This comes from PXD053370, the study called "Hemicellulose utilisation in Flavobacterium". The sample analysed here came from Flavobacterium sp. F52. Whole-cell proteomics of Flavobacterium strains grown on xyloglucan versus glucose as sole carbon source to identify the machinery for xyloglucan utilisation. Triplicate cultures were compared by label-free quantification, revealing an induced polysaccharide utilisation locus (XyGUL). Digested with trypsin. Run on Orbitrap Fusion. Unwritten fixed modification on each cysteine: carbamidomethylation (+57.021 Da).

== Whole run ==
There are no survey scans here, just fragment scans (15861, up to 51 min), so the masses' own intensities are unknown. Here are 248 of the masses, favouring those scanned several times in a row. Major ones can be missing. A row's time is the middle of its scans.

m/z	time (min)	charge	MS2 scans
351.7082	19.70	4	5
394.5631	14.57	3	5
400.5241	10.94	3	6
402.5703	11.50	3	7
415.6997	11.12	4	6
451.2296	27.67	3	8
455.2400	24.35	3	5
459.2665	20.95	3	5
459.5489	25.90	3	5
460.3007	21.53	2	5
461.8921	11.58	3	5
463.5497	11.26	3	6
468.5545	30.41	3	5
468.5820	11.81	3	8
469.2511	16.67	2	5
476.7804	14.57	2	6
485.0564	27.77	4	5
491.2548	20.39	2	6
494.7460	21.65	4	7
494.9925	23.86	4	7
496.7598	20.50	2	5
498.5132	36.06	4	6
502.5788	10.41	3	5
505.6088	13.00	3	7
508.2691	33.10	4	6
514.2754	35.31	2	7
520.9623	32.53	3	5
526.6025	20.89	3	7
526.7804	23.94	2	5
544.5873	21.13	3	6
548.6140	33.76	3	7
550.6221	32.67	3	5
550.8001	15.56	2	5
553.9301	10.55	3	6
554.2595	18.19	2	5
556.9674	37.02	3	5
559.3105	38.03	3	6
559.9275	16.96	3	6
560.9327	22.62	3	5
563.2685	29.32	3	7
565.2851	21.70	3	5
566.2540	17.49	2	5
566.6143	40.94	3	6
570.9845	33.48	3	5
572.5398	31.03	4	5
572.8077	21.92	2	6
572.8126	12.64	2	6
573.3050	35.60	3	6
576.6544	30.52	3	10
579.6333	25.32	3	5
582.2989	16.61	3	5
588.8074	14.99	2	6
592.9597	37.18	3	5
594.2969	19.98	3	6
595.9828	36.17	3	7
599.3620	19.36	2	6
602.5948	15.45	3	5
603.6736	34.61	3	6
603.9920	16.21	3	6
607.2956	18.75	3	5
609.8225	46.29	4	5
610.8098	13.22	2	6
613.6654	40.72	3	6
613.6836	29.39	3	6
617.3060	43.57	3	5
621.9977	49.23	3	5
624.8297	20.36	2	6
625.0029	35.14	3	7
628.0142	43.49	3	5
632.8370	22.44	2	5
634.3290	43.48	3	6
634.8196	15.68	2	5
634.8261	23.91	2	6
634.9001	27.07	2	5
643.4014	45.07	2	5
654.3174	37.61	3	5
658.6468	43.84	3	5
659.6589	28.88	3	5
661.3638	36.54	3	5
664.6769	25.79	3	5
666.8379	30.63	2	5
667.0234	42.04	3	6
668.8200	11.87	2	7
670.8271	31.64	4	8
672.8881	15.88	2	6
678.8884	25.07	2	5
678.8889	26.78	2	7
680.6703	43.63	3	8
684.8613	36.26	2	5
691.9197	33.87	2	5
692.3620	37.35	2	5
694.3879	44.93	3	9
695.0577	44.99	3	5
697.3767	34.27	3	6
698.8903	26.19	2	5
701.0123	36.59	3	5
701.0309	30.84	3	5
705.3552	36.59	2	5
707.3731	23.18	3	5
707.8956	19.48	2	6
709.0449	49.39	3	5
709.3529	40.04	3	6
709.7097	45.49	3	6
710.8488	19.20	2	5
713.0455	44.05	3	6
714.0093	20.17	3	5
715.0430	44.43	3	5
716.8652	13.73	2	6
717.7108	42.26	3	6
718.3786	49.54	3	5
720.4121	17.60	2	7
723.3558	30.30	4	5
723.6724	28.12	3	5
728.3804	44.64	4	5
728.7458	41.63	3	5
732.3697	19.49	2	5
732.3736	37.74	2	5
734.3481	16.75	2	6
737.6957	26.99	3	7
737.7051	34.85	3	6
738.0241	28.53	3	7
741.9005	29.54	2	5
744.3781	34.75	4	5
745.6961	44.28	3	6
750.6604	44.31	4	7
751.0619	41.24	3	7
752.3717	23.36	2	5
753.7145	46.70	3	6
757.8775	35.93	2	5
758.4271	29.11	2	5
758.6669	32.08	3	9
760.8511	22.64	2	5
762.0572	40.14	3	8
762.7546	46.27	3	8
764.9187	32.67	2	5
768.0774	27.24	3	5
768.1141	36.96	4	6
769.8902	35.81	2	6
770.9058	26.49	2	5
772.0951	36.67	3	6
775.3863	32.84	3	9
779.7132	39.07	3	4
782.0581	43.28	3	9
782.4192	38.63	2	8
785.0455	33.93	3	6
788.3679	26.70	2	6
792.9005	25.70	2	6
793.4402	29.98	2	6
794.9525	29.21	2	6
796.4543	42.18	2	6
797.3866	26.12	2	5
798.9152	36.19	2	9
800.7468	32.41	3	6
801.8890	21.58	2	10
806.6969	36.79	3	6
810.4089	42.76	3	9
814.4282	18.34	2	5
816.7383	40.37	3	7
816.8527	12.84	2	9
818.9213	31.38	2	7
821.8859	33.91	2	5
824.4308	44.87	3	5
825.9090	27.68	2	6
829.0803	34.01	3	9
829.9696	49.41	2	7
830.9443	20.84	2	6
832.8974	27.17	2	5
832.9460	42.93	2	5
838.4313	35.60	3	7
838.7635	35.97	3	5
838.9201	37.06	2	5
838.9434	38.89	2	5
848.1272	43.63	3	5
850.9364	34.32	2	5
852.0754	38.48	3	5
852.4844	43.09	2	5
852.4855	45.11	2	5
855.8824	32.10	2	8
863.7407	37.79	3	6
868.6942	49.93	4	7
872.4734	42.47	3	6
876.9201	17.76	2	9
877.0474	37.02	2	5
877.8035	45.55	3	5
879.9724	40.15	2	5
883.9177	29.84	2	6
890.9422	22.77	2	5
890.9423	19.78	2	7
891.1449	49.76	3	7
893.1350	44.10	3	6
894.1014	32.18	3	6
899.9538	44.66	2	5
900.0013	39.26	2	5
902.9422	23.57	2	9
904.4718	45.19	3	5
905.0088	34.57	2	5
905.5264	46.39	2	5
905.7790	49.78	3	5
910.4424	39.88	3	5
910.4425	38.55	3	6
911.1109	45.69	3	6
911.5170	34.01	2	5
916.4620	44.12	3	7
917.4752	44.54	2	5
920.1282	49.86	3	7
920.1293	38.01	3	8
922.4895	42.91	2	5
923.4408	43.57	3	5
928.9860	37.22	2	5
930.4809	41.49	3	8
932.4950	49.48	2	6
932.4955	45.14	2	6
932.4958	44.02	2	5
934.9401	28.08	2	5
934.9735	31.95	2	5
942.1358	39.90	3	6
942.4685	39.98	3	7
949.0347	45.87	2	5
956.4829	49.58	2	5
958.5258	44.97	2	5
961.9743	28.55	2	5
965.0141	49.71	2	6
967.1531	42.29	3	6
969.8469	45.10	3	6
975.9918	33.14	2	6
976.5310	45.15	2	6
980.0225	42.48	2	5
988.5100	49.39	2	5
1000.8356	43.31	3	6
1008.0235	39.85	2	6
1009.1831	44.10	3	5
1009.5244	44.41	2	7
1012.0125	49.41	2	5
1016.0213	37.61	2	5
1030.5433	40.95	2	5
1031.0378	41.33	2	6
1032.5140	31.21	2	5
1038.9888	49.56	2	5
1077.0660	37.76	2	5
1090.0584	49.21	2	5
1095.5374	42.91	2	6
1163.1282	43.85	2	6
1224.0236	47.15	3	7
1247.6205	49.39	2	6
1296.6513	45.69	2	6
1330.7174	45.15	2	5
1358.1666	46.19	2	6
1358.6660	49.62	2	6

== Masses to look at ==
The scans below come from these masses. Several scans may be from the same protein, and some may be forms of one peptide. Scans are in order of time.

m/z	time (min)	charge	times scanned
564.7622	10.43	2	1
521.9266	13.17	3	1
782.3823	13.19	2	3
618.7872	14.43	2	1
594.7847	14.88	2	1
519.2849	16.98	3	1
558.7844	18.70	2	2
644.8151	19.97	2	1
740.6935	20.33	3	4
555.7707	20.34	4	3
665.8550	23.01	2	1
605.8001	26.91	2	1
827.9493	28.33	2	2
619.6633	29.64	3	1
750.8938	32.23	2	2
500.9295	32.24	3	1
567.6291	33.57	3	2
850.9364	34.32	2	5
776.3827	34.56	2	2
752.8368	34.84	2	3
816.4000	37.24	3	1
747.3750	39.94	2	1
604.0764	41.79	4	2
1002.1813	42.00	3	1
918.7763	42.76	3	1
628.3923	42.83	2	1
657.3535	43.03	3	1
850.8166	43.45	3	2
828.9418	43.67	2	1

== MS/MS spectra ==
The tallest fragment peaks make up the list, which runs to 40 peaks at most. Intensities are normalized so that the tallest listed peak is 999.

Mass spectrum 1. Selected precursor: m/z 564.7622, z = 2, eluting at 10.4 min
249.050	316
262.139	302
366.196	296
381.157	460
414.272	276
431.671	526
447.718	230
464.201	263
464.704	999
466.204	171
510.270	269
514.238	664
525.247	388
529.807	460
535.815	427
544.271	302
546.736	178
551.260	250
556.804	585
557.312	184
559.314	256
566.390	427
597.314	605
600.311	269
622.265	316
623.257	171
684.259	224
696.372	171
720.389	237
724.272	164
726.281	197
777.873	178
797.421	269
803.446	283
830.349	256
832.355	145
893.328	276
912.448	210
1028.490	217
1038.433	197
Annotation:
* 447.718 = y8-H2O++
* 510.270 = y4
* 514.238 = y9++
* 597.314 = y5
* 696.372 = y6
* 797.421 = y7
* 912.448 = y8
Proposed sequence: TDDTVSTHPR, probability 0.90
From: Uridine kinase (udk, A0A1G5I4F7, Flavobacterium anhuiense)

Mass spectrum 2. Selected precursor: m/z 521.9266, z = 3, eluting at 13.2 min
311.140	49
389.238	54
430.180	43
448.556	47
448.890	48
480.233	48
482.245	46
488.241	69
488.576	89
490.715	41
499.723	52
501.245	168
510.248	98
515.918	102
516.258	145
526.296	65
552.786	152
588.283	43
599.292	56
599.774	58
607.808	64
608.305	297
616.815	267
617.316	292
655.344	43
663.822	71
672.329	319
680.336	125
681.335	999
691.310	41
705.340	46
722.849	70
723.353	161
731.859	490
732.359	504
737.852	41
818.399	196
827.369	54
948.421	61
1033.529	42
Annotation:
* 389.238 = y3
* 488.241 = y12+++
* 488.576 = y12+++ M+1
* 515.918 = p-H2O+++
* 516.258 = p-H2O+++ M+1
* 526.296 = y4
* 552.786 = y9++
* 607.808 = y10-H2O++
* 608.305 = y10-NH3++
* 616.815 = y10++
* 617.316 = y10++ M+1
* 655.344 = y5
* 672.329 = y11-H2O++
* 681.335 = y11++
* 722.849 = y12-H2O++
* 723.353 = y12-NH3++
* 731.859 = y12++
* 732.359 = y12++ M+1
* 818.399 = y6
* 1033.529 = y8
Proposed sequence: TTEQASKYEHLEK, probability 0.99
From: N-acetylmuramic acid 6-phosphate etherase (murQ_1, A0AAC9GGH4, Flavobacterium anhuiense)

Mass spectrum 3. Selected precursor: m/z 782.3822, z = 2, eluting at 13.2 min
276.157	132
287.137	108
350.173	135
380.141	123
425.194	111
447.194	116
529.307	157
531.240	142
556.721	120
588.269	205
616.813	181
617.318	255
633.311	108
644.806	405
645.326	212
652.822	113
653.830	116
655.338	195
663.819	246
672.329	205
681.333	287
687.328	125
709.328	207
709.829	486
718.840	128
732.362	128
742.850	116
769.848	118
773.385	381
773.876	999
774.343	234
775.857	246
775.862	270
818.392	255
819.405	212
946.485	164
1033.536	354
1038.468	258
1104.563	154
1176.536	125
The same neutral mass as scan 2, at another charge and at about the same time. The peaks in common include scan 2's y5, y6, y8, y10++ and y11++.
Annotation:
* 276.157 = y2
* 531.240 = b5
* 588.269 = b10++
* 616.813 = y10++
* 617.318 = y10++ M+1
* 644.806 = b11++
* 655.338 = y5
* 672.329 = y11-H2O++
* 681.333 = y11++
* 709.328 = b12++
* 773.385 = p-H2O++
* 773.876 = p-NH3++
* 818.392 = y6
* 946.485 = y7
* 1033.536 = y8
* 1038.468 = b9
* 1104.563 = y9
Proposed sequence: TTEQASKYEHLEK, probability 0.99
From: N-acetylmuramic acid 6-phosphate etherase (murQ_1, A0AAC9GGH4, Flavobacterium anhuiense)

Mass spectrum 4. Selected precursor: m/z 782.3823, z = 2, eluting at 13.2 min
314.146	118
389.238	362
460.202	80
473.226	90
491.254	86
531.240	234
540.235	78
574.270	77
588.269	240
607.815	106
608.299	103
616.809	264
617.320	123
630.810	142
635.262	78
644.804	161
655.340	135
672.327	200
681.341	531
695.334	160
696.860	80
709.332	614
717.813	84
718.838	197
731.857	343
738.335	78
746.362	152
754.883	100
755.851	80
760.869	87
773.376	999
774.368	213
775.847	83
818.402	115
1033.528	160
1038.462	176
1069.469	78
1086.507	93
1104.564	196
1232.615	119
The same precursor as scan 3 and at about the same time. Recurring here: scan 3's b11++, b12++, y5, y6, y8, y9, y10++ and y11++.
Annotation:
* 389.238 = y3
* 460.202 = b4
* 531.240 = b5
* 588.269 = b10++
* 607.815 = y10-H2O++
* 608.299 = y10-NH3++
* 616.809 = y10++
* 644.804 = b11++
* 655.340 = y5
* 672.327 = y11-H2O++
* 681.341 = y11++
* 709.332 = b12++
* 731.857 = y12++
* 746.362 = b7
* 773.376 = p-H2O++
* 818.402 = y6
* 1033.528 = y8
* 1038.462 = b9
* 1104.564 = y9
* 1232.615 = y10
Proposed sequence: TTEQASKYEHLEK, probability 0.99
From: N-acetylmuramic acid 6-phosphate etherase (murQ_1, A0AAC9GGH4, Flavobacterium anhuiense)

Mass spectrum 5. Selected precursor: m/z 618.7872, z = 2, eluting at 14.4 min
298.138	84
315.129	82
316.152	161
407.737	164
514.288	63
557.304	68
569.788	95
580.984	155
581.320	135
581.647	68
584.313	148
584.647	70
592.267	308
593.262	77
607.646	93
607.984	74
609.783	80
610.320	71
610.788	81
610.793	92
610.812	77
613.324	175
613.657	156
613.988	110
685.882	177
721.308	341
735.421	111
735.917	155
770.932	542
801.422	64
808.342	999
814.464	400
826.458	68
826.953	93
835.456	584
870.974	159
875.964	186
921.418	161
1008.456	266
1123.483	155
Annotation:
* 298.138 = b3-H2O
* 316.152 = b3
* 592.267 = y5
* 609.783 = p-H2O++
* 808.342 = y7
* 921.418 = y8
* 1008.456 = y9
* 1123.483 = y10
Proposed sequence: LDSLTDSNDTR, probability 0.99
From: DUF349 domain containing protein (NU08_3842, A0A444VTU9, Flavobacterium anhuiense)

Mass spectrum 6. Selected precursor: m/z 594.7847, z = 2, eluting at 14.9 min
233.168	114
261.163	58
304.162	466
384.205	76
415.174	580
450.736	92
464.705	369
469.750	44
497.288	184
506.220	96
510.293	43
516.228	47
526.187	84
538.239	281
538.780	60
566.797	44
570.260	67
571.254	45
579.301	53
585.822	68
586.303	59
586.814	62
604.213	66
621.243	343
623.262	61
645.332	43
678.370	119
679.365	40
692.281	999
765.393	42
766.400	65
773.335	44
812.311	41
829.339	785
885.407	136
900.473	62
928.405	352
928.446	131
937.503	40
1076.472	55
Annotation:
* 233.168 = a2
* 261.163 = b2
* 304.162 = y2
* 415.174 = y7++
* 464.705 = y8++
* 497.288 = b4
* 506.220 = y4
* 538.239 = y9++
* 604.213 = y5-NH3
* 621.243 = y5
* 692.281 = y6
* 812.311 = y7-NH3
* 829.339 = y7
* 885.407 = b8
* 928.405 = y8
Proposed sequence: IFVHADSDER, probability 0.99
From: Uridine kinase (udk, A0A1G5I4F7, Flavobacterium anhuiense)

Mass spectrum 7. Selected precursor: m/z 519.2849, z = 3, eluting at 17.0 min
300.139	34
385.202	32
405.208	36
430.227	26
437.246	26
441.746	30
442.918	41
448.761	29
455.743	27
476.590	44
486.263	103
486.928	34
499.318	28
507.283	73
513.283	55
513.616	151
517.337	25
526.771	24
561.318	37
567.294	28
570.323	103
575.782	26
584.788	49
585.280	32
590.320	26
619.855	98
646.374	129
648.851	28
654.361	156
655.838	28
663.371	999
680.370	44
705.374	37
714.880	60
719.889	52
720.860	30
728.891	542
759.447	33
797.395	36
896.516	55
Annotation:
* 300.139 = b3-H2O
* 430.227 = int SVKD
* 448.761 = y7++
* 455.743 = b8++
* 486.263 = y12+++
* 499.318 = y4-H2O
* 513.283 = p-H2O+++
* 513.616 = p-NH3+++
* 517.337 = y4
* 561.318 = y9-H2O++
* 570.323 = y9++
* 575.782 = b10-H2O++
* 584.788 = b10++
* 619.855 = y10++
* 646.374 = y5
* 654.361 = y11-H2O++
* 663.371 = y11++
* 705.374 = b12++
* 719.889 = y12-H2O++
* 728.891 = y12++
* 797.395 = b7
* 896.516 = y7
Proposed sequence: VMSVKDHIEEIKK, probability 0.99
From: DUF349 domain containing protein (NU08_3842, A0A444VTU9, Flavobacterium anhuiense)

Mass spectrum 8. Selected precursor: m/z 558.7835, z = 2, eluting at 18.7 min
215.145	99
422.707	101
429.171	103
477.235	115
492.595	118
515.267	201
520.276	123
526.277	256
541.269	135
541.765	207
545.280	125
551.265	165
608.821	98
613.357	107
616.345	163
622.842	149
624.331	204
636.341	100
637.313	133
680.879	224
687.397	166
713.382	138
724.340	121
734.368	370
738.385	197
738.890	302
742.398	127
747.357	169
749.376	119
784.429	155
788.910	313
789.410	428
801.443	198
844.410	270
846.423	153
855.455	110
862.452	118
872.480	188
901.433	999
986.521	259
Annotation:
* 422.707 = y7++
* 515.267 = y9++
* 545.280 = y4
* 747.357 = y6
* 844.410 = y7
* 901.433 = y8
Proposed sequence: SKGPAMWSPR, probability 0.99
From: tRNA uridine 5-carboxymethylaminomethyl modification enzyme MnmG (mnmG, A0AAC9CYW8, Flavobacterium anhuiense)

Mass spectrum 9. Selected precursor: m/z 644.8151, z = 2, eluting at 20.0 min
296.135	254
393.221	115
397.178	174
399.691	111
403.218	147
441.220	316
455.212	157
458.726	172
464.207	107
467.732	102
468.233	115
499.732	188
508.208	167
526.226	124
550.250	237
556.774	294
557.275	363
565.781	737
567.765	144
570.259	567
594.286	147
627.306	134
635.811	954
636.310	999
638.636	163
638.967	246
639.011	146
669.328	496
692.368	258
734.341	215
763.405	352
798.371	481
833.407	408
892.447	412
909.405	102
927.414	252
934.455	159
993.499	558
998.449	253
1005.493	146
Annotation:
* 296.135 = b3
* 393.221 = y3
* 397.178 = b4
* 508.208 = b5-H2O
* 526.226 = b5
* 556.774 = y10-H2O++
* 557.275 = y10-NH3++
* 565.781 = y10++
* 594.286 = y11++
* 635.811 = p-H2O++
* 636.310 = p-NH3++
* 692.368 = y6
* 763.405 = y7
* 892.447 = y8
* 993.499 = y9
Proposed sequence: TGHTEAAIDFAR, probability 0.99
From: 3,4-dihydroxy-2-butanone 4-phosphate synthase (ribB, A0ABY0LL99, Flavobacterium anhuiense)

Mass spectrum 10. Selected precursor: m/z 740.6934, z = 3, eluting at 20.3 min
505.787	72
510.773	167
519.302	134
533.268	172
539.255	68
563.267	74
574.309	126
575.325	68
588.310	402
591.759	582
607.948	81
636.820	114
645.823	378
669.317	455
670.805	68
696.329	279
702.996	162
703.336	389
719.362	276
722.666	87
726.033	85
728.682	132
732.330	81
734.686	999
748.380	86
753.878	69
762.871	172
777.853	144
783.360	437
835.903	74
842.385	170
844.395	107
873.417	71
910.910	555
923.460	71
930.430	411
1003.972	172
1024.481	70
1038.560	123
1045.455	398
Annotation:
* 510.773 = b10-H2O++
* 519.302 = b5-H2O
* 533.268 = y5
* 588.310 = b11++
* 591.759 = y10++
* 636.820 = b12-H2O++
* 645.823 = b12++
* 669.317 = y18+++
* 696.329 = y6
* 702.996 = y19+++
* 703.336 = y19+++ M+1
* 719.362 = b13++
* 734.686 = p-H2O+++
* 753.878 = b14-H2O++
* 762.871 = b14++
* 777.853 = y14++
* 783.360 = y7
* 835.903 = b15-NH3++
* 842.385 = y15++
* 844.395 = b15++
* 910.910 = y16++
* 930.430 = y8
* 1038.560 = b10
* 1045.455 = y9
Proposed sequence: LTGKHETASIHDFSYGVSDR, probability 0.90

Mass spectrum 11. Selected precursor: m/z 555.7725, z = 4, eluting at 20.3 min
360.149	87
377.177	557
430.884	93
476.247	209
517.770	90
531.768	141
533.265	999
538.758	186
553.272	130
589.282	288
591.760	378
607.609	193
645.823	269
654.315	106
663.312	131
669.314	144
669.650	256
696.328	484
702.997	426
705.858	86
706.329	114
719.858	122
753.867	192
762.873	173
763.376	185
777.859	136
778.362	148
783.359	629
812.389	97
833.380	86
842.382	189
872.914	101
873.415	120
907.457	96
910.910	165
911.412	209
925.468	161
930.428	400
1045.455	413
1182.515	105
The same neutral mass as scan 10, at another charge and at about the same time. Recurring here: scan 10's y8, y9, y10++, y14++, y15++, y16++, y18+++ and y19+++.
Annotation:
* 360.149 = y3-NH3
* 377.177 = y3
* 430.884 = b12+++
* 476.247 = y4
* 533.265 = y5
* 591.760 = y10++
* 607.609 = y16+++
* 645.823 = b12++
* 669.314 = y18+++
* 669.650 = y18+++ M+1
* 696.328 = y6
* 702.997 = y19+++
* 753.867 = b14-H2O++
* 762.873 = b14++
* 763.376 = b14++ M+1
* 777.859 = y14++
* 778.362 = y14++ M+1
* 783.359 = y7
* 833.380 = y15-H2O++
* 842.382 = y15++
* 872.914 = b16++
* 873.415 = b16++ M+1
* 907.457 = b9-H2O
* 910.910 = y16++
* 911.412 = y16++ M+1
* 925.468 = b9
* 930.428 = y8
* 1045.455 = y9
* 1182.515 = y10
Proposed sequence: LTGKHETASIHDFSYGVSDR, probability 0.99

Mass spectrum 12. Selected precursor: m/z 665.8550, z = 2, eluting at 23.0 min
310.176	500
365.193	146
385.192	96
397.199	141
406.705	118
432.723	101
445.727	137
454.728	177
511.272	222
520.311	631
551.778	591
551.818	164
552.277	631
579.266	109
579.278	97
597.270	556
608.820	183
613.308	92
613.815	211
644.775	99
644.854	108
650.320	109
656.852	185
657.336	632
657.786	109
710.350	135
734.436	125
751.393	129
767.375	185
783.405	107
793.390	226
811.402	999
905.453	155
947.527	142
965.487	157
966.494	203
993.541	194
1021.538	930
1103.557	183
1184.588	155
Annotation:
* 310.176 = y2
* 385.192 = b3
* 397.199 = b7-H2O++
* 445.727 = b8-H2O++
* 454.728 = b8++
* 511.272 = b9++
* 520.311 = y4
* 551.818 = y9++
* 579.266 = b5-H2O
* 597.270 = b5
* 656.852 = p-H2O++
* 657.336 = p-NH3++
* 710.350 = b6
* 734.436 = y6
* 783.405 = a7
* 793.390 = b7-H2O
* 811.402 = b7
* 993.541 = a9
* 1021.538 = b9
* 1184.588 = b10
Proposed sequence: NNRPDLTPLYK, probability 0.99
From: UDP-N-acetyl-D-galactosamine dehydrogenase (SAMN02927916_3611, A0ABY0LZQ0, Flavobacterium anhuiense)

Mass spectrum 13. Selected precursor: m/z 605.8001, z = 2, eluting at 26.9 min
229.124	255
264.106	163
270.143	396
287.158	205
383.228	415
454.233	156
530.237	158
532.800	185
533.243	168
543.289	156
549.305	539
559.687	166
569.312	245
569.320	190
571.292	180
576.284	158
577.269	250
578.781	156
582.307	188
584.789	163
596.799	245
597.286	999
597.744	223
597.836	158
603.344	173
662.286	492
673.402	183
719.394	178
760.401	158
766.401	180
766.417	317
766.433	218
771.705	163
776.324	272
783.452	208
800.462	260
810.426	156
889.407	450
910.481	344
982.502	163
Annotation:
* 454.233 = y8-H2O++
* 530.237 = b5-NH3
* 549.305 = y4
* 596.799 = p-H2O++
* 597.286 = p-NH3++
* 662.286 = b6
* 776.324 = b7
* 889.407 = b8
Proposed sequence: REGFGDNLFR, probability 0.90
From: 3-isopropylmalate dehydratase (SAMN02927916_0628, A0ABY0L8E2, Flavobacterium anhuiense)

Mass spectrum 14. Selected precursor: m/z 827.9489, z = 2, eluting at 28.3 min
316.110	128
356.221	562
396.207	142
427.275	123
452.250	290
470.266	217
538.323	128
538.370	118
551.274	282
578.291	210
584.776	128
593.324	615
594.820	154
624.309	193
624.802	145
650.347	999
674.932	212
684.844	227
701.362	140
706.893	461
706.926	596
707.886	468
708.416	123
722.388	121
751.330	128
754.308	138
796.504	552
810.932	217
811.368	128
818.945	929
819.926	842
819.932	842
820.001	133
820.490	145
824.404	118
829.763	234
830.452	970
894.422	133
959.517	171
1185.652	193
Annotation:
* 356.221 = b3
* 452.250 = b4-H2O
* 470.266 = b4
* 593.324 = y10++
* 650.347 = y11++
* 706.893 = y12++
* 818.945 = p-H2O++
* 824.404 = b7
* 1185.652 = y10
Proposed sequence: ELINPQENIKDTLK, probability 0.90
From: DUF349 domain containing protein (NU08_3842, A0A444VTU9, Flavobacterium anhuiense)

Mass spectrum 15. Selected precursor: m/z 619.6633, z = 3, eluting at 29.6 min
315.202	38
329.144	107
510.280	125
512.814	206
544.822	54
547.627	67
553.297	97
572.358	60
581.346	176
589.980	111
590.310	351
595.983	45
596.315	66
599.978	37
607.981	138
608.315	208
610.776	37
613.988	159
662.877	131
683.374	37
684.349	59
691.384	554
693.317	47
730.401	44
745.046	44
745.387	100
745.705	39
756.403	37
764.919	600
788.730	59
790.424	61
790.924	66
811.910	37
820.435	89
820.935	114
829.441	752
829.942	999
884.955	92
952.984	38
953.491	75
Annotation:
* 329.144 = b3
* 510.280 = y13+++
* 512.814 = y9++
* 553.297 = y14+++
* 572.358 = y5
* 581.346 = y10++
* 595.983 = y15+++
* 596.315 = y15+++ M+1
* 613.988 = p-NH3+++
* 662.877 = y11++
* 691.384 = y12++
* 756.403 = y13-NH3++
* 764.919 = y13++
* 820.435 = y14-H2O++
* 820.935 = y14-NH3++
* 829.441 = y14++
* 829.942 = y14++ M+1
* 884.955 = y15-NH3++
Proposed sequence: AQEFGYHPEIILAGRR, probability 0.90
From: UDP-N-acetyl-D-galactosamine dehydrogenase (SAMN02927916_3611, A0ABY0LZQ0, Flavobacterium anhuiense)

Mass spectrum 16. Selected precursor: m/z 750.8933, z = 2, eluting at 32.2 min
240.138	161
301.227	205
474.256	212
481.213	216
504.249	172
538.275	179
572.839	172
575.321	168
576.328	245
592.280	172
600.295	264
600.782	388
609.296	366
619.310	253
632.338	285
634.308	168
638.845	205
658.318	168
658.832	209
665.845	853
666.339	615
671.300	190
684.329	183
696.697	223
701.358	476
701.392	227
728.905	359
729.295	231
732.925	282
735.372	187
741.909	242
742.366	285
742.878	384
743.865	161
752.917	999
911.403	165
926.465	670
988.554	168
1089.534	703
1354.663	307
Annotation:
* 575.321 = b5
* 600.295 = y9-H2O++
* 600.782 = y9-NH3++
* 609.296 = y9++
* 632.338 = y5
* 665.845 = y10++
* 701.358 = y11++
* 926.465 = y7
* 1089.534 = y8
* 1354.663 = b11
Proposed sequence: VALQYFFNKNEK, probability 0.99

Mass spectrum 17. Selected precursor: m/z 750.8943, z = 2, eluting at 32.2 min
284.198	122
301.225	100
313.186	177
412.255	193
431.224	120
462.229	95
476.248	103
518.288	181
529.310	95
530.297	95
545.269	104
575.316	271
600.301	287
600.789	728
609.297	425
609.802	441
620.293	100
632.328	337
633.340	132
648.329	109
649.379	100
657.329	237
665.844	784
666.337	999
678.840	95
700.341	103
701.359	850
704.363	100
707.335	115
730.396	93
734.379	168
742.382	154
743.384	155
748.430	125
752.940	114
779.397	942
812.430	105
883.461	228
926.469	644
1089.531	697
Same precursor as scan 16 and at about the same time. Shared peaks include that scan's b5, y5, y7, y8, y9++, y10++ and y11++.
Annotation:
* 284.198 = b3
* 313.186 = int ALQ
* 412.255 = b4
* 476.248 = int ALQY
* 518.288 = y4
* 545.269 = y8++
* 575.316 = b5
* 600.301 = y9-H2O++
* 600.789 = y9-NH3++
* 609.297 = y9++
* 609.802 = y9++ M+1
* 632.328 = y5
* 657.329 = y10-NH3++
* 665.844 = y10++
* 701.359 = y11++
* 704.363 = b6-H2O
* 742.382 = p-NH3++
* 779.397 = y6
* 926.469 = y7
* 1089.531 = y8
Proposed sequence: VALQYFFNKNEK, probability 0.99

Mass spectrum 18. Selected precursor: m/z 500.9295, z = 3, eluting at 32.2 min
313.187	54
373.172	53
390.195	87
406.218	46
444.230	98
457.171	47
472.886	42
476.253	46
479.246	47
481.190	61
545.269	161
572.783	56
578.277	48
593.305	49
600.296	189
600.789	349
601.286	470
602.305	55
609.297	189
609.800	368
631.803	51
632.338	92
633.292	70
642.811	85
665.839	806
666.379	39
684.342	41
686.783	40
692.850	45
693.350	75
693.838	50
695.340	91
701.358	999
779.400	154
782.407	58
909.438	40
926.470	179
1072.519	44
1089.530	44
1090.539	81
The same neutral mass as scan 16, in a different charge state and at about the same time. Recurring here: scan 16's y5, y7, y8, y9++, y10++ and y11++.
Annotation:
* 313.187 = int ALQ
* 373.172 = y3-NH3
* 390.195 = y3
* 444.230 = y10+++
* 545.269 = y8++
* 600.296 = y9-H2O++
* 600.789 = y9-NH3++
* 601.286 = y9-NH3++ M+1
* 609.297 = y9++
* 632.338 = y5
* 665.839 = y10++
* 692.850 = y11-NH3++
* 693.350 = y11-NH3++ M+1
* 701.358 = y11++
* 779.400 = y6
* 909.438 = y7-NH3
* 926.470 = y7
* 1089.530 = y8
Proposed sequence: VALQYFFNKNEK, probability 0.99

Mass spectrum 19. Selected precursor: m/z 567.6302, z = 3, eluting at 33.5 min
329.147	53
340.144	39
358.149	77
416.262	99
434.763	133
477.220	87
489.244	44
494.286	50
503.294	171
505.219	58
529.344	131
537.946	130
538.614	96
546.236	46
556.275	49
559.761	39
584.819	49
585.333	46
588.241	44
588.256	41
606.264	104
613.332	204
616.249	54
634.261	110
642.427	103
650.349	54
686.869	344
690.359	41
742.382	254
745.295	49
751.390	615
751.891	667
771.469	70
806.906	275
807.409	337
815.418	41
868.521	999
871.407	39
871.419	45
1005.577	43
Against scan 15, this peptide measures about 156.10 Da lighter. Shared peaks include that scan's b3. Shifted by that mass, divided by the ion's charge: that scan's y5 to 416.262 (y4 here), y9++ to 434.763 (y8++ here), y10++ to 503.294 (y9++ here), y11++ to 584.819 (y10++ here), y12++ to 613.332 (y11++ here).
Annotation:
* 329.147 = b3
* 358.149 = int GYH
* 416.262 = y4
* 434.763 = y8++
* 494.286 = y9-H2O++
* 503.294 = y9++
* 505.219 = int FGYH
* 529.344 = y5
* 584.819 = y10++
* 613.332 = y11++
* 642.427 = y6
* 686.869 = y12++
* 742.382 = y13-H2O++
* 751.390 = y13++
* 751.891 = y13++ M+1
* 771.469 = y7
* 806.906 = y14-NH3++
* 807.409 = y14-NH3++ M+1
* 815.418 = y14++
* 868.521 = y8
* 1005.577 = y9
Proposed sequence: AQEFGYHPEIILAGR, probability 0.99
From: UDP-N-acetyl-D-galactosamine dehydrogenase (SAMN02927916_3611, A0ABY0LZQ0, Flavobacterium anhuiense)

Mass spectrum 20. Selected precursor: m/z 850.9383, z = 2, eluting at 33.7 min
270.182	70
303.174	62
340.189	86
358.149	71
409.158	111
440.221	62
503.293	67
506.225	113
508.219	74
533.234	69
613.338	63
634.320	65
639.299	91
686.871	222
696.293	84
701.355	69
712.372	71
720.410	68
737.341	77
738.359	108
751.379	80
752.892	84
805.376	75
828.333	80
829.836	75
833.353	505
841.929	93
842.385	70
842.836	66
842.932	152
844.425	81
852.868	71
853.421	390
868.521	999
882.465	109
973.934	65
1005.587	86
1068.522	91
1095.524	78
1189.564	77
Same neutral mass as scan 19, at another charge and at about the same time. Recurring here: scan 19's y8, y9, y9++, y11++, y12++ and y13++.
Annotation:
* 303.174 = y3
* 358.149 = int GYH
* 503.293 = y9++
* 533.234 = b5
* 613.338 = y11++
* 686.871 = y12++
* 696.293 = b6
* 751.379 = y13++
* 833.353 = b7
* 841.929 = p-H2O++
* 868.521 = y8
* 1005.587 = y9
Proposed sequence: AQEFGYHPEIILAGR, probability 0.99
From: UDP-N-acetyl-D-galactosamine dehydrogenase (SAMN02927916_3611, A0ABY0LZQ0, Flavobacterium anhuiense)

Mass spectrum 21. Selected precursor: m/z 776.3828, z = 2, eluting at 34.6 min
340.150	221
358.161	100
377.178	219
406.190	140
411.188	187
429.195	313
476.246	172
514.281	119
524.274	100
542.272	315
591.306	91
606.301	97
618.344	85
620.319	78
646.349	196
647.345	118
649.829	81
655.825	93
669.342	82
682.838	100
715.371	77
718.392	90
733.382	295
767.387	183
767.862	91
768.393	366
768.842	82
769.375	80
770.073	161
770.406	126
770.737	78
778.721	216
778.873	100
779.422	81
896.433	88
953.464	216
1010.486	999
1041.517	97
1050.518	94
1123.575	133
Annotation:
* 340.150 = b3-H2O
* 358.161 = b3
* 377.178 = y3
* 411.188 = b4-H2O
* 429.195 = b4
* 476.246 = y4
* 514.281 = a5
* 524.274 = b5-H2O
* 542.272 = b5
* 646.349 = y6
* 715.371 = y7-H2O
* 733.382 = y7
* 767.387 = p-H2O++
* 767.862 = p-NH3++
* 896.433 = y8
* 953.464 = y9
* 1010.486 = y10
* 1123.575 = y11
Proposed sequence: EIDALGGYSGIVSDR, probability 0.99
From: tRNA uridine 5-carboxymethylaminomethyl modification enzyme MnmG (mnmG, A0AAC9CYW8, Flavobacterium anhuiense)

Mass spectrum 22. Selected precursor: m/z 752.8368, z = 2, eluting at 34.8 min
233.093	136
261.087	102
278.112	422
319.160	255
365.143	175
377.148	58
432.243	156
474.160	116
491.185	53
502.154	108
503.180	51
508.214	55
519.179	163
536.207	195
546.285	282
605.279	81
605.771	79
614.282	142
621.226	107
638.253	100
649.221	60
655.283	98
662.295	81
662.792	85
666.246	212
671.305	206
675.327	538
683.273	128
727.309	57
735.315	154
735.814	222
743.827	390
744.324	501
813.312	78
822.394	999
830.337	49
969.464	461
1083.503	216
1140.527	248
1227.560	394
Annotation:
* 261.087 = b2-NH3
* 278.112 = b2
* 319.160 = y3
* 365.143 = b3
* 432.243 = y4
* 508.214 = a5
* 519.179 = b5-NH3
* 536.207 = b5
* 546.285 = y5
* 605.279 = y11-H2O++
* 605.771 = y11-NH3++
* 614.282 = y11++
* 655.283 = a6
* 662.295 = y12-H2O++
* 662.792 = y12-NH3++
* 666.246 = b6-NH3
* 671.305 = y12++
* 675.327 = y6
* 683.273 = b6
* 743.827 = p-H2O++
* 744.324 = p-NH3++
* 813.312 = b7-NH3
* 822.394 = y7
* 830.337 = b7
* 969.464 = y8
* 1083.503 = y9
* 1140.527 = y10
* 1227.560 = y11
Proposed sequence: YNSGNFFENLGDK, probability 0.99

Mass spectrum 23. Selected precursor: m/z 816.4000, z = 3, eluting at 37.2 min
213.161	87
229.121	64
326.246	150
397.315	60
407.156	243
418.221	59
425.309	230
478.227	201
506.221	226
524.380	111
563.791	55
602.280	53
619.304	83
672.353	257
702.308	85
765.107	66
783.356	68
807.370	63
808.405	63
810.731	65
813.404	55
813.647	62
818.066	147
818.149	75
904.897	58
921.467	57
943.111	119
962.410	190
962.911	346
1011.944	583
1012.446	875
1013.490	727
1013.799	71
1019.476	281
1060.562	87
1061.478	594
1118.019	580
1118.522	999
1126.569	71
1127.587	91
Annotation:
* 213.161 = b2
* 326.246 = b3
* 397.315 = a4
* 418.221 = y4
* 425.309 = b4
* 524.380 = b5
* 810.731 = p-NH3+++
* 904.897 = y16++
* 921.467 = y9
* 962.410 = y17++
* 962.911 = y17++ M+1
* 1011.944 = y18++
* 1012.446 = y18++ M+1
* 1061.478 = y19++
* 1118.019 = y20++
* 1118.522 = y20++ M+1
Proposed sequence: VIIVVDDEDRENEGDFLAAAEK, probability 0.90
From: 3,4-dihydroxy-2-butanone 4-phosphate synthase (ribB, A0ABY0LL99, Flavobacterium anhuiense)

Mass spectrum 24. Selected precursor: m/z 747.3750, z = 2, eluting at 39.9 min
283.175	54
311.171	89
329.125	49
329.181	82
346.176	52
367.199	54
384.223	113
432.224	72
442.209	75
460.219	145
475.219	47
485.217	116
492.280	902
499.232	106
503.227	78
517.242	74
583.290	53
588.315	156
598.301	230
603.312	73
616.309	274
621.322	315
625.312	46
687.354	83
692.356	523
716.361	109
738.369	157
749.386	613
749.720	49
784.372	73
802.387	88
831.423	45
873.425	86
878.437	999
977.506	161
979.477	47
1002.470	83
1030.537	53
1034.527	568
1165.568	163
Annotation:
* 311.171 = b4-H2O
* 329.181 = b4
* 346.176 = int PFT
* 432.224 = a5
* 442.209 = b5-H2O
* 460.219 = b5
* 475.219 = int EPFT
* 492.280 = y4
* 499.232 = b6-H2O
* 517.242 = b6
* 583.290 = y10++
* 588.315 = a7
* 598.301 = b7-H2O
* 603.312 = y5-H2O
* 616.309 = b7
* 621.322 = y5
* 692.356 = y6
* 738.369 = p-H2O++
* 784.372 = b8-H2O
* 802.387 = b8
* 873.425 = b9
* 878.437 = y7
* 977.506 = y8
* 1002.470 = b10
* 1034.527 = y9
* 1165.568 = y10
Proposed sequence: LGGTMGVWAEPFTK, probability 0.99

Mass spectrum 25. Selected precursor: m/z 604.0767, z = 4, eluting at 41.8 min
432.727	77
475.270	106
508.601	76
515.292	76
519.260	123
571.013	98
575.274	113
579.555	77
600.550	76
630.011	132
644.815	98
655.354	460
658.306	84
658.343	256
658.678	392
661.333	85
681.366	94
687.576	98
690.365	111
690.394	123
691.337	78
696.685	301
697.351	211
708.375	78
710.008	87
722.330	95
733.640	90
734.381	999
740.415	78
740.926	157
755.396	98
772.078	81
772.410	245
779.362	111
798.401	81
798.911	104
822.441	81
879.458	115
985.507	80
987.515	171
Annotation:
* 655.354 = y12++
* 658.343 = y18+++
* 658.678 = y18+++ M+1
* 690.365 = y6
* 696.685 = y19+++
* 734.381 = y20+++
* 740.415 = y14++
* 772.078 = y21+++
* 879.458 = y16++
Proposed sequence: VIIDSKDYGIGAQILHDIDISK, probability 0.45; else VIIDSKDYGIGAQILHDLDISK, probability 0.45
Leucine and isoleucine cannot be told apart here.
From: 3,4-dihydroxy-2-butanone 4-phosphate synthase (ribB, A0ABY0LL99, Flavobacterium anhuiense)

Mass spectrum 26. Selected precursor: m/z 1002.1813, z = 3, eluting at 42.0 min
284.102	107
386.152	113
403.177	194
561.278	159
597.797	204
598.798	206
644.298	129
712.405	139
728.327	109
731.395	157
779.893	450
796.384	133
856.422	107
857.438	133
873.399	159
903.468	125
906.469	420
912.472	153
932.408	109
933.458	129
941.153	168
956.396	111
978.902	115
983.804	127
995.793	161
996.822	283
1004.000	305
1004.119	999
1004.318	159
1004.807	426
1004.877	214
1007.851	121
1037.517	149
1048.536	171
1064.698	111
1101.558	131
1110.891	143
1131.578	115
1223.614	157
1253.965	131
Annotation:
* 284.102 = b2-NH3
* 561.278 = b4
* 796.384 = y13++
* 903.468 = b16-H2O++
* 912.472 = b16++
Proposed sequence: WNFLPFKPGLVGGHCIGVDPYYLAQR, probability 0.60
From: UDP-N-acetyl-D-galactosamine dehydrogenase (SAMN02927916_3611, A0ABY0LZQ0, Flavobacterium anhuiense), if the peptide is right

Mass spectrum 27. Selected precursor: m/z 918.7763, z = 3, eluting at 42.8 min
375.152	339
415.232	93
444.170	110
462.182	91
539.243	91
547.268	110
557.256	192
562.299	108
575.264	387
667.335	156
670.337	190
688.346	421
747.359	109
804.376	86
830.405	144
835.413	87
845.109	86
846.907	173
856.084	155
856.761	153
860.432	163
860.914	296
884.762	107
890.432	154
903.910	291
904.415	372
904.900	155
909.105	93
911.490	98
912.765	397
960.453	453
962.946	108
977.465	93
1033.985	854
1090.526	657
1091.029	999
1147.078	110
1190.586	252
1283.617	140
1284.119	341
Annotation:
* 375.152 = b4
* 444.170 = b5-H2O
* 462.182 = b5
* 547.268 = a6
* 557.256 = b6-H2O
* 575.264 = b6
* 667.335 = y5
* 670.337 = b7-H2O
* 688.346 = b7
* 830.405 = y6
* 835.413 = b8
* 856.084 = y21+++
* 903.910 = y14++
* 904.415 = y14++ M+1
* 912.765 = p-H2O+++
* 960.453 = y15++
* 962.946 = b17++
* 977.465 = y7
* 1033.985 = y16++
* 1090.526 = y17++
* 1091.029 = y17++ M+1
* 1147.078 = y18++
* 1190.586 = y19++
* 1283.617 = y21++
* 1284.119 = y21++ M+1
Proposed sequence: STGESILFIDDLKDDQFYELYSR, probability 0.90
From: Carbamoyl phosphate synthase large subunit (NU08_3249, A0A444VVM9, Flavobacterium anhuiense)

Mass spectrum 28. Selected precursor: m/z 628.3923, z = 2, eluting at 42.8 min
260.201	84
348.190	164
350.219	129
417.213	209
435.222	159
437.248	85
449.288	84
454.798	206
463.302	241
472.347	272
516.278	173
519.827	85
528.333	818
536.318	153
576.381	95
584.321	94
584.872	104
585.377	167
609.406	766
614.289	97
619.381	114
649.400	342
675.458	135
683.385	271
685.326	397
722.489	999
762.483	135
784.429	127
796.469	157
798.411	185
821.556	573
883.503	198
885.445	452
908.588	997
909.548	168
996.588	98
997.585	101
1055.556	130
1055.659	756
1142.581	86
Annotation:
* 348.190 = b3
* 350.219 = int VIH
* 417.213 = b4-H2O
* 435.222 = b4
* 437.248 = int SVIH
* 449.288 = int VIHV
* 454.798 = y8++
* 463.302 = int IHVL
* 472.347 = y4
* 516.278 = b5-H2O
* 528.333 = y9++
* 584.872 = y10++
* 609.406 = y5
* 619.381 = p-H2O++
* 722.489 = y6
* 784.429 = b7
* 821.556 = y7
* 883.503 = b8
* 908.588 = y8
* 996.588 = b9
* 997.585 = b9 M+1
* 1055.659 = y9
Proposed sequence: SLFSVIHVLIK, probability 0.99
From: RNA polymerase sigma factor (NU08_2319, A0A444VYT8, Flavobacterium anhuiense)

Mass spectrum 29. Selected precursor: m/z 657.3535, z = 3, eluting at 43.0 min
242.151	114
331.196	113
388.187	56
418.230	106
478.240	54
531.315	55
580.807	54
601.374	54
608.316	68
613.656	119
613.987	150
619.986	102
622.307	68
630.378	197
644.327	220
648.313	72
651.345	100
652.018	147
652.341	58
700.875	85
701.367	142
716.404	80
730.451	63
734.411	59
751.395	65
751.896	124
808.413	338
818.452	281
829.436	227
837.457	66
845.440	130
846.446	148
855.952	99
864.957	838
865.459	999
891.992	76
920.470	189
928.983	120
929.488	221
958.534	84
Annotation:
* 242.151 = b2
* 601.374 = y5
* 644.327 = y11++
* 651.345 = p-H2O+++
* 700.875 = y12++
* 716.404 = y6
* 751.395 = y13++
* 808.413 = y14++
* 845.440 = y7
* 855.952 = y15-H2O++
* 864.957 = y15++
* 865.459 = y15++ M+1
* 920.470 = y16-NH3++
* 928.983 = y16++
* 929.488 = y16++ M+1
* 958.534 = y8
Proposed sequence: IQLNTIEEAIEDIRQGK, probability 0.99
From: 3,4-dihydroxy-2-butanone 4-phosphate synthase (ribB, A0ABY0LL99, Flavobacterium anhuiense)

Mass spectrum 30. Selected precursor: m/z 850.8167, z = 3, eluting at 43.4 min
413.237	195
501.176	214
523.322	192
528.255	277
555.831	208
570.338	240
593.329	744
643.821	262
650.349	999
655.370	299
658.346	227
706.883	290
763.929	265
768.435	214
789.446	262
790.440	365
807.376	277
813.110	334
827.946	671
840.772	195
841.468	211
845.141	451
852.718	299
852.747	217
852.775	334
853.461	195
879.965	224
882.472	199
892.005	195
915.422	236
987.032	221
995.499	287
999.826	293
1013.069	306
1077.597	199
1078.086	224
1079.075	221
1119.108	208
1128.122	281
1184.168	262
Relative to scan 14, this peptide measures about 895.55 Da heavier. Shared peaks include that scan's y10++, y11++ and y12++.
Annotation:
* 593.329 = y10++
* 650.349 = y11++
* 655.370 = b6
* 706.883 = y12++
* 789.446 = y20+++
* 827.946 = y14++
* 845.141 = p-NH3+++
* 892.005 = y15++
* 1013.069 = y17++
* 1077.597 = y18++
Proposed sequence: LAIVEELKELINPQENIKDTLK, probability 0.90
From: DUF349 domain containing protein (NU08_3842, A0A444VTU9, Flavobacterium anhuiense)

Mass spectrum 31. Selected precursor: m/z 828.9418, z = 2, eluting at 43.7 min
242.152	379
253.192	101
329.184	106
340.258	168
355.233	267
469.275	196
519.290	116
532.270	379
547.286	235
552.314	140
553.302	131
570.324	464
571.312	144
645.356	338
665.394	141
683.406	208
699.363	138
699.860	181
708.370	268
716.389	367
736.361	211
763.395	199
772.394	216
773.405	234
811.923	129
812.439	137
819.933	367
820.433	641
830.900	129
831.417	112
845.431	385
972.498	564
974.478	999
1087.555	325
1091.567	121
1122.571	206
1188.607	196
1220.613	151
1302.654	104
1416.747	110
Relative to scan 29, this peptide measures about 313.17 Da lighter. The peaks in common include scan 29's b2. Moved by the same mass, divided by the ion's charge: that scan's y7 to 532.270 (y4 here), y8 to 645.356 (y5 here), y15++ to 708.370 (y12++ here), y16++ to 772.394 (y13++ here).
Annotation:
* 242.152 = b2
* 355.233 = b3
* 469.275 = b4
* 532.270 = y4
* 552.314 = b5-H2O
* 553.302 = b5-NH3
* 570.324 = b5
* 645.356 = y5
* 665.394 = b6-H2O
* 683.406 = b6
* 699.363 = y6-NH3
* 699.860 = y12-NH3++
* 708.370 = y12++
* 716.389 = y6
* 763.395 = y13-H2O++
* 772.394 = y13++
* 812.439 = b7
* 819.933 = p-H2O++
* 820.433 = p-NH3++
* 845.431 = y7
* 974.478 = y8
* 1087.555 = y9
* 1188.607 = y10
* 1302.654 = y11
Proposed sequence: IQLNTIEEAIEDIR, probability 0.99
From: 3,4-dihydroxy-2-butanone 4-phosphate synthase (ribB, A0ABY0LL99, Flavobacterium anhuiense)

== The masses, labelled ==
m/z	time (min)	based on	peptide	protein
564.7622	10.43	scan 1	TDDTVSTHPR	udk
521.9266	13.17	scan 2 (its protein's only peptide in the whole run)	TTEQASKYEHLEK	N-acetylmuramic acid 6-phosphate etherase (A0AAC9GGH4) (rests on one peptide)
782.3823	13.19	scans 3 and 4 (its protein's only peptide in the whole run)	TTEQASKYEHLEK	N-acetylmuramic acid 6-phosphate etherase (A0AAC9GGH4) (rests on one peptide)
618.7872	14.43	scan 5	LDSLTDSNDTR	DUF349 domain containing protein (A0A444VTU9)
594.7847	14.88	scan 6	IFVHADSDER	udk
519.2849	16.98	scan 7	VMSVKDHIEEIKK	DUF349 domain containing protein (A0A444VTU9)
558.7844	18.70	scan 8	SKGPAMWSPR	mnmG
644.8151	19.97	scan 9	TGHTEAAIDFAR	ribB
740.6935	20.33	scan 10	LTGKHETASIHDFSYGVSDR	-
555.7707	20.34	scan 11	LTGKHETASIHDFSYGVSDR	-
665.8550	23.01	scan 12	NNRPDLTPLYK	UDP-N-acetyl-D-galactosamine dehydrogenase (A0ABY0LZQ0)
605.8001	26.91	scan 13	REGFGDNLFR	3-isopropylmalate dehydratase (A0ABY0L8E2)
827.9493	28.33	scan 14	ELINPQENIKDTLK	DUF349 domain containing protein (A0A444VTU9)
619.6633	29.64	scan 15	AQEFGYHPEIILAGRR	UDP-N-acetyl-D-galactosamine dehydrogenase (A0ABY0LZQ0)
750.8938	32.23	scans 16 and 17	VALQYFFNKNEK	-
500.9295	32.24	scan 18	VALQYFFNKNEK	-
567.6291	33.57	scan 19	AQEFGYHPEIILAGR	UDP-N-acetyl-D-galactosamine dehydrogenase (A0ABY0LZQ0)
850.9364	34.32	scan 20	AQEFGYHPEIILAGR	UDP-N-acetyl-D-galactosamine dehydrogenase (A0ABY0LZQ0)
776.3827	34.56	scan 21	EIDALGGYSGIVSDR	mnmG
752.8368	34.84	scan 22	YNSGNFFENLGDK	-
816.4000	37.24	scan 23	VIIVVDDEDRENEGDFLAAAEK	ribB
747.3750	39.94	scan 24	LGGTMGVWAEPFTK	-
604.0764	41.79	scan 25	VIIDSKDYGIGAQILHDIDISK (I or L uncertain)	ribB
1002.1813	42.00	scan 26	WNFLPFKPGLVGGHCIGVDPYYLAQR (uncertain)	UDP-N-acetyl-D-galactosamine dehydrogenase (A0ABY0LZQ0), if the peptide is right
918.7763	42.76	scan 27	STGESILFIDDLKDDQFYELYSR	Carbamoyl phosphate synthase large subunit (A0A444VVM9)
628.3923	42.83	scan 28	SLFSVIHVLIK	RNA polymerase sigma factor (A0A444VYT8)
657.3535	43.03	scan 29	IQLNTIEEAIEDIRQGK	ribB
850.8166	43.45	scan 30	LAIVEELKELINPQENIKDTLK	DUF349 domain containing protein (A0A444VTU9)
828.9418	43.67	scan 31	IQLNTIEEAIEDIR	ribB

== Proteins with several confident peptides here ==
- Scans 1 and 6: 2 peptides of Uridine kinase (udk, A0A1G5I4F7, Flavobacterium anhuiense). These scans cover residues 92-101 and 125-134 of its 202 residues.
- Scans 5, 7, 14 and 30: 4 peptides of DUF349 domain containing protein (NU08_3842, A0A444VTU9, Flavobacterium anhuiense). These scans cover residues 108-120, 188-209 and 576-586 of its 659 residues.
- Scans 8 and 21: 2 peptides of tRNA uridine 5-carboxymethylaminomethyl modification enzyme MnmG (mnmG, A0AAC9CYW8, Flavobacterium anhuiense). These scans cover residues 61-75 and 86-95 of its 623 residues.
- Scans 9, 23, 25, 29 and 31: 5 peptides of 3,4-dihydroxy-2-butanone 4-phosphate synthase (ribB, A0ABY0LL99, Flavobacterium anhuiense). These scans cover residues 6-44, 147-158 and 328-349 of its 377 residues.
- Scans 12, 15, 19 and 20: 3 peptides of UDP-N-acetyl-D-galactosamine dehydrogenase (SAMN02927916_3611, A0ABY0LZQ0, Flavobacterium anhuiense). These scans cover residues 99-109 and 281-296 of its 429 residues. Scan 26 may belong here too.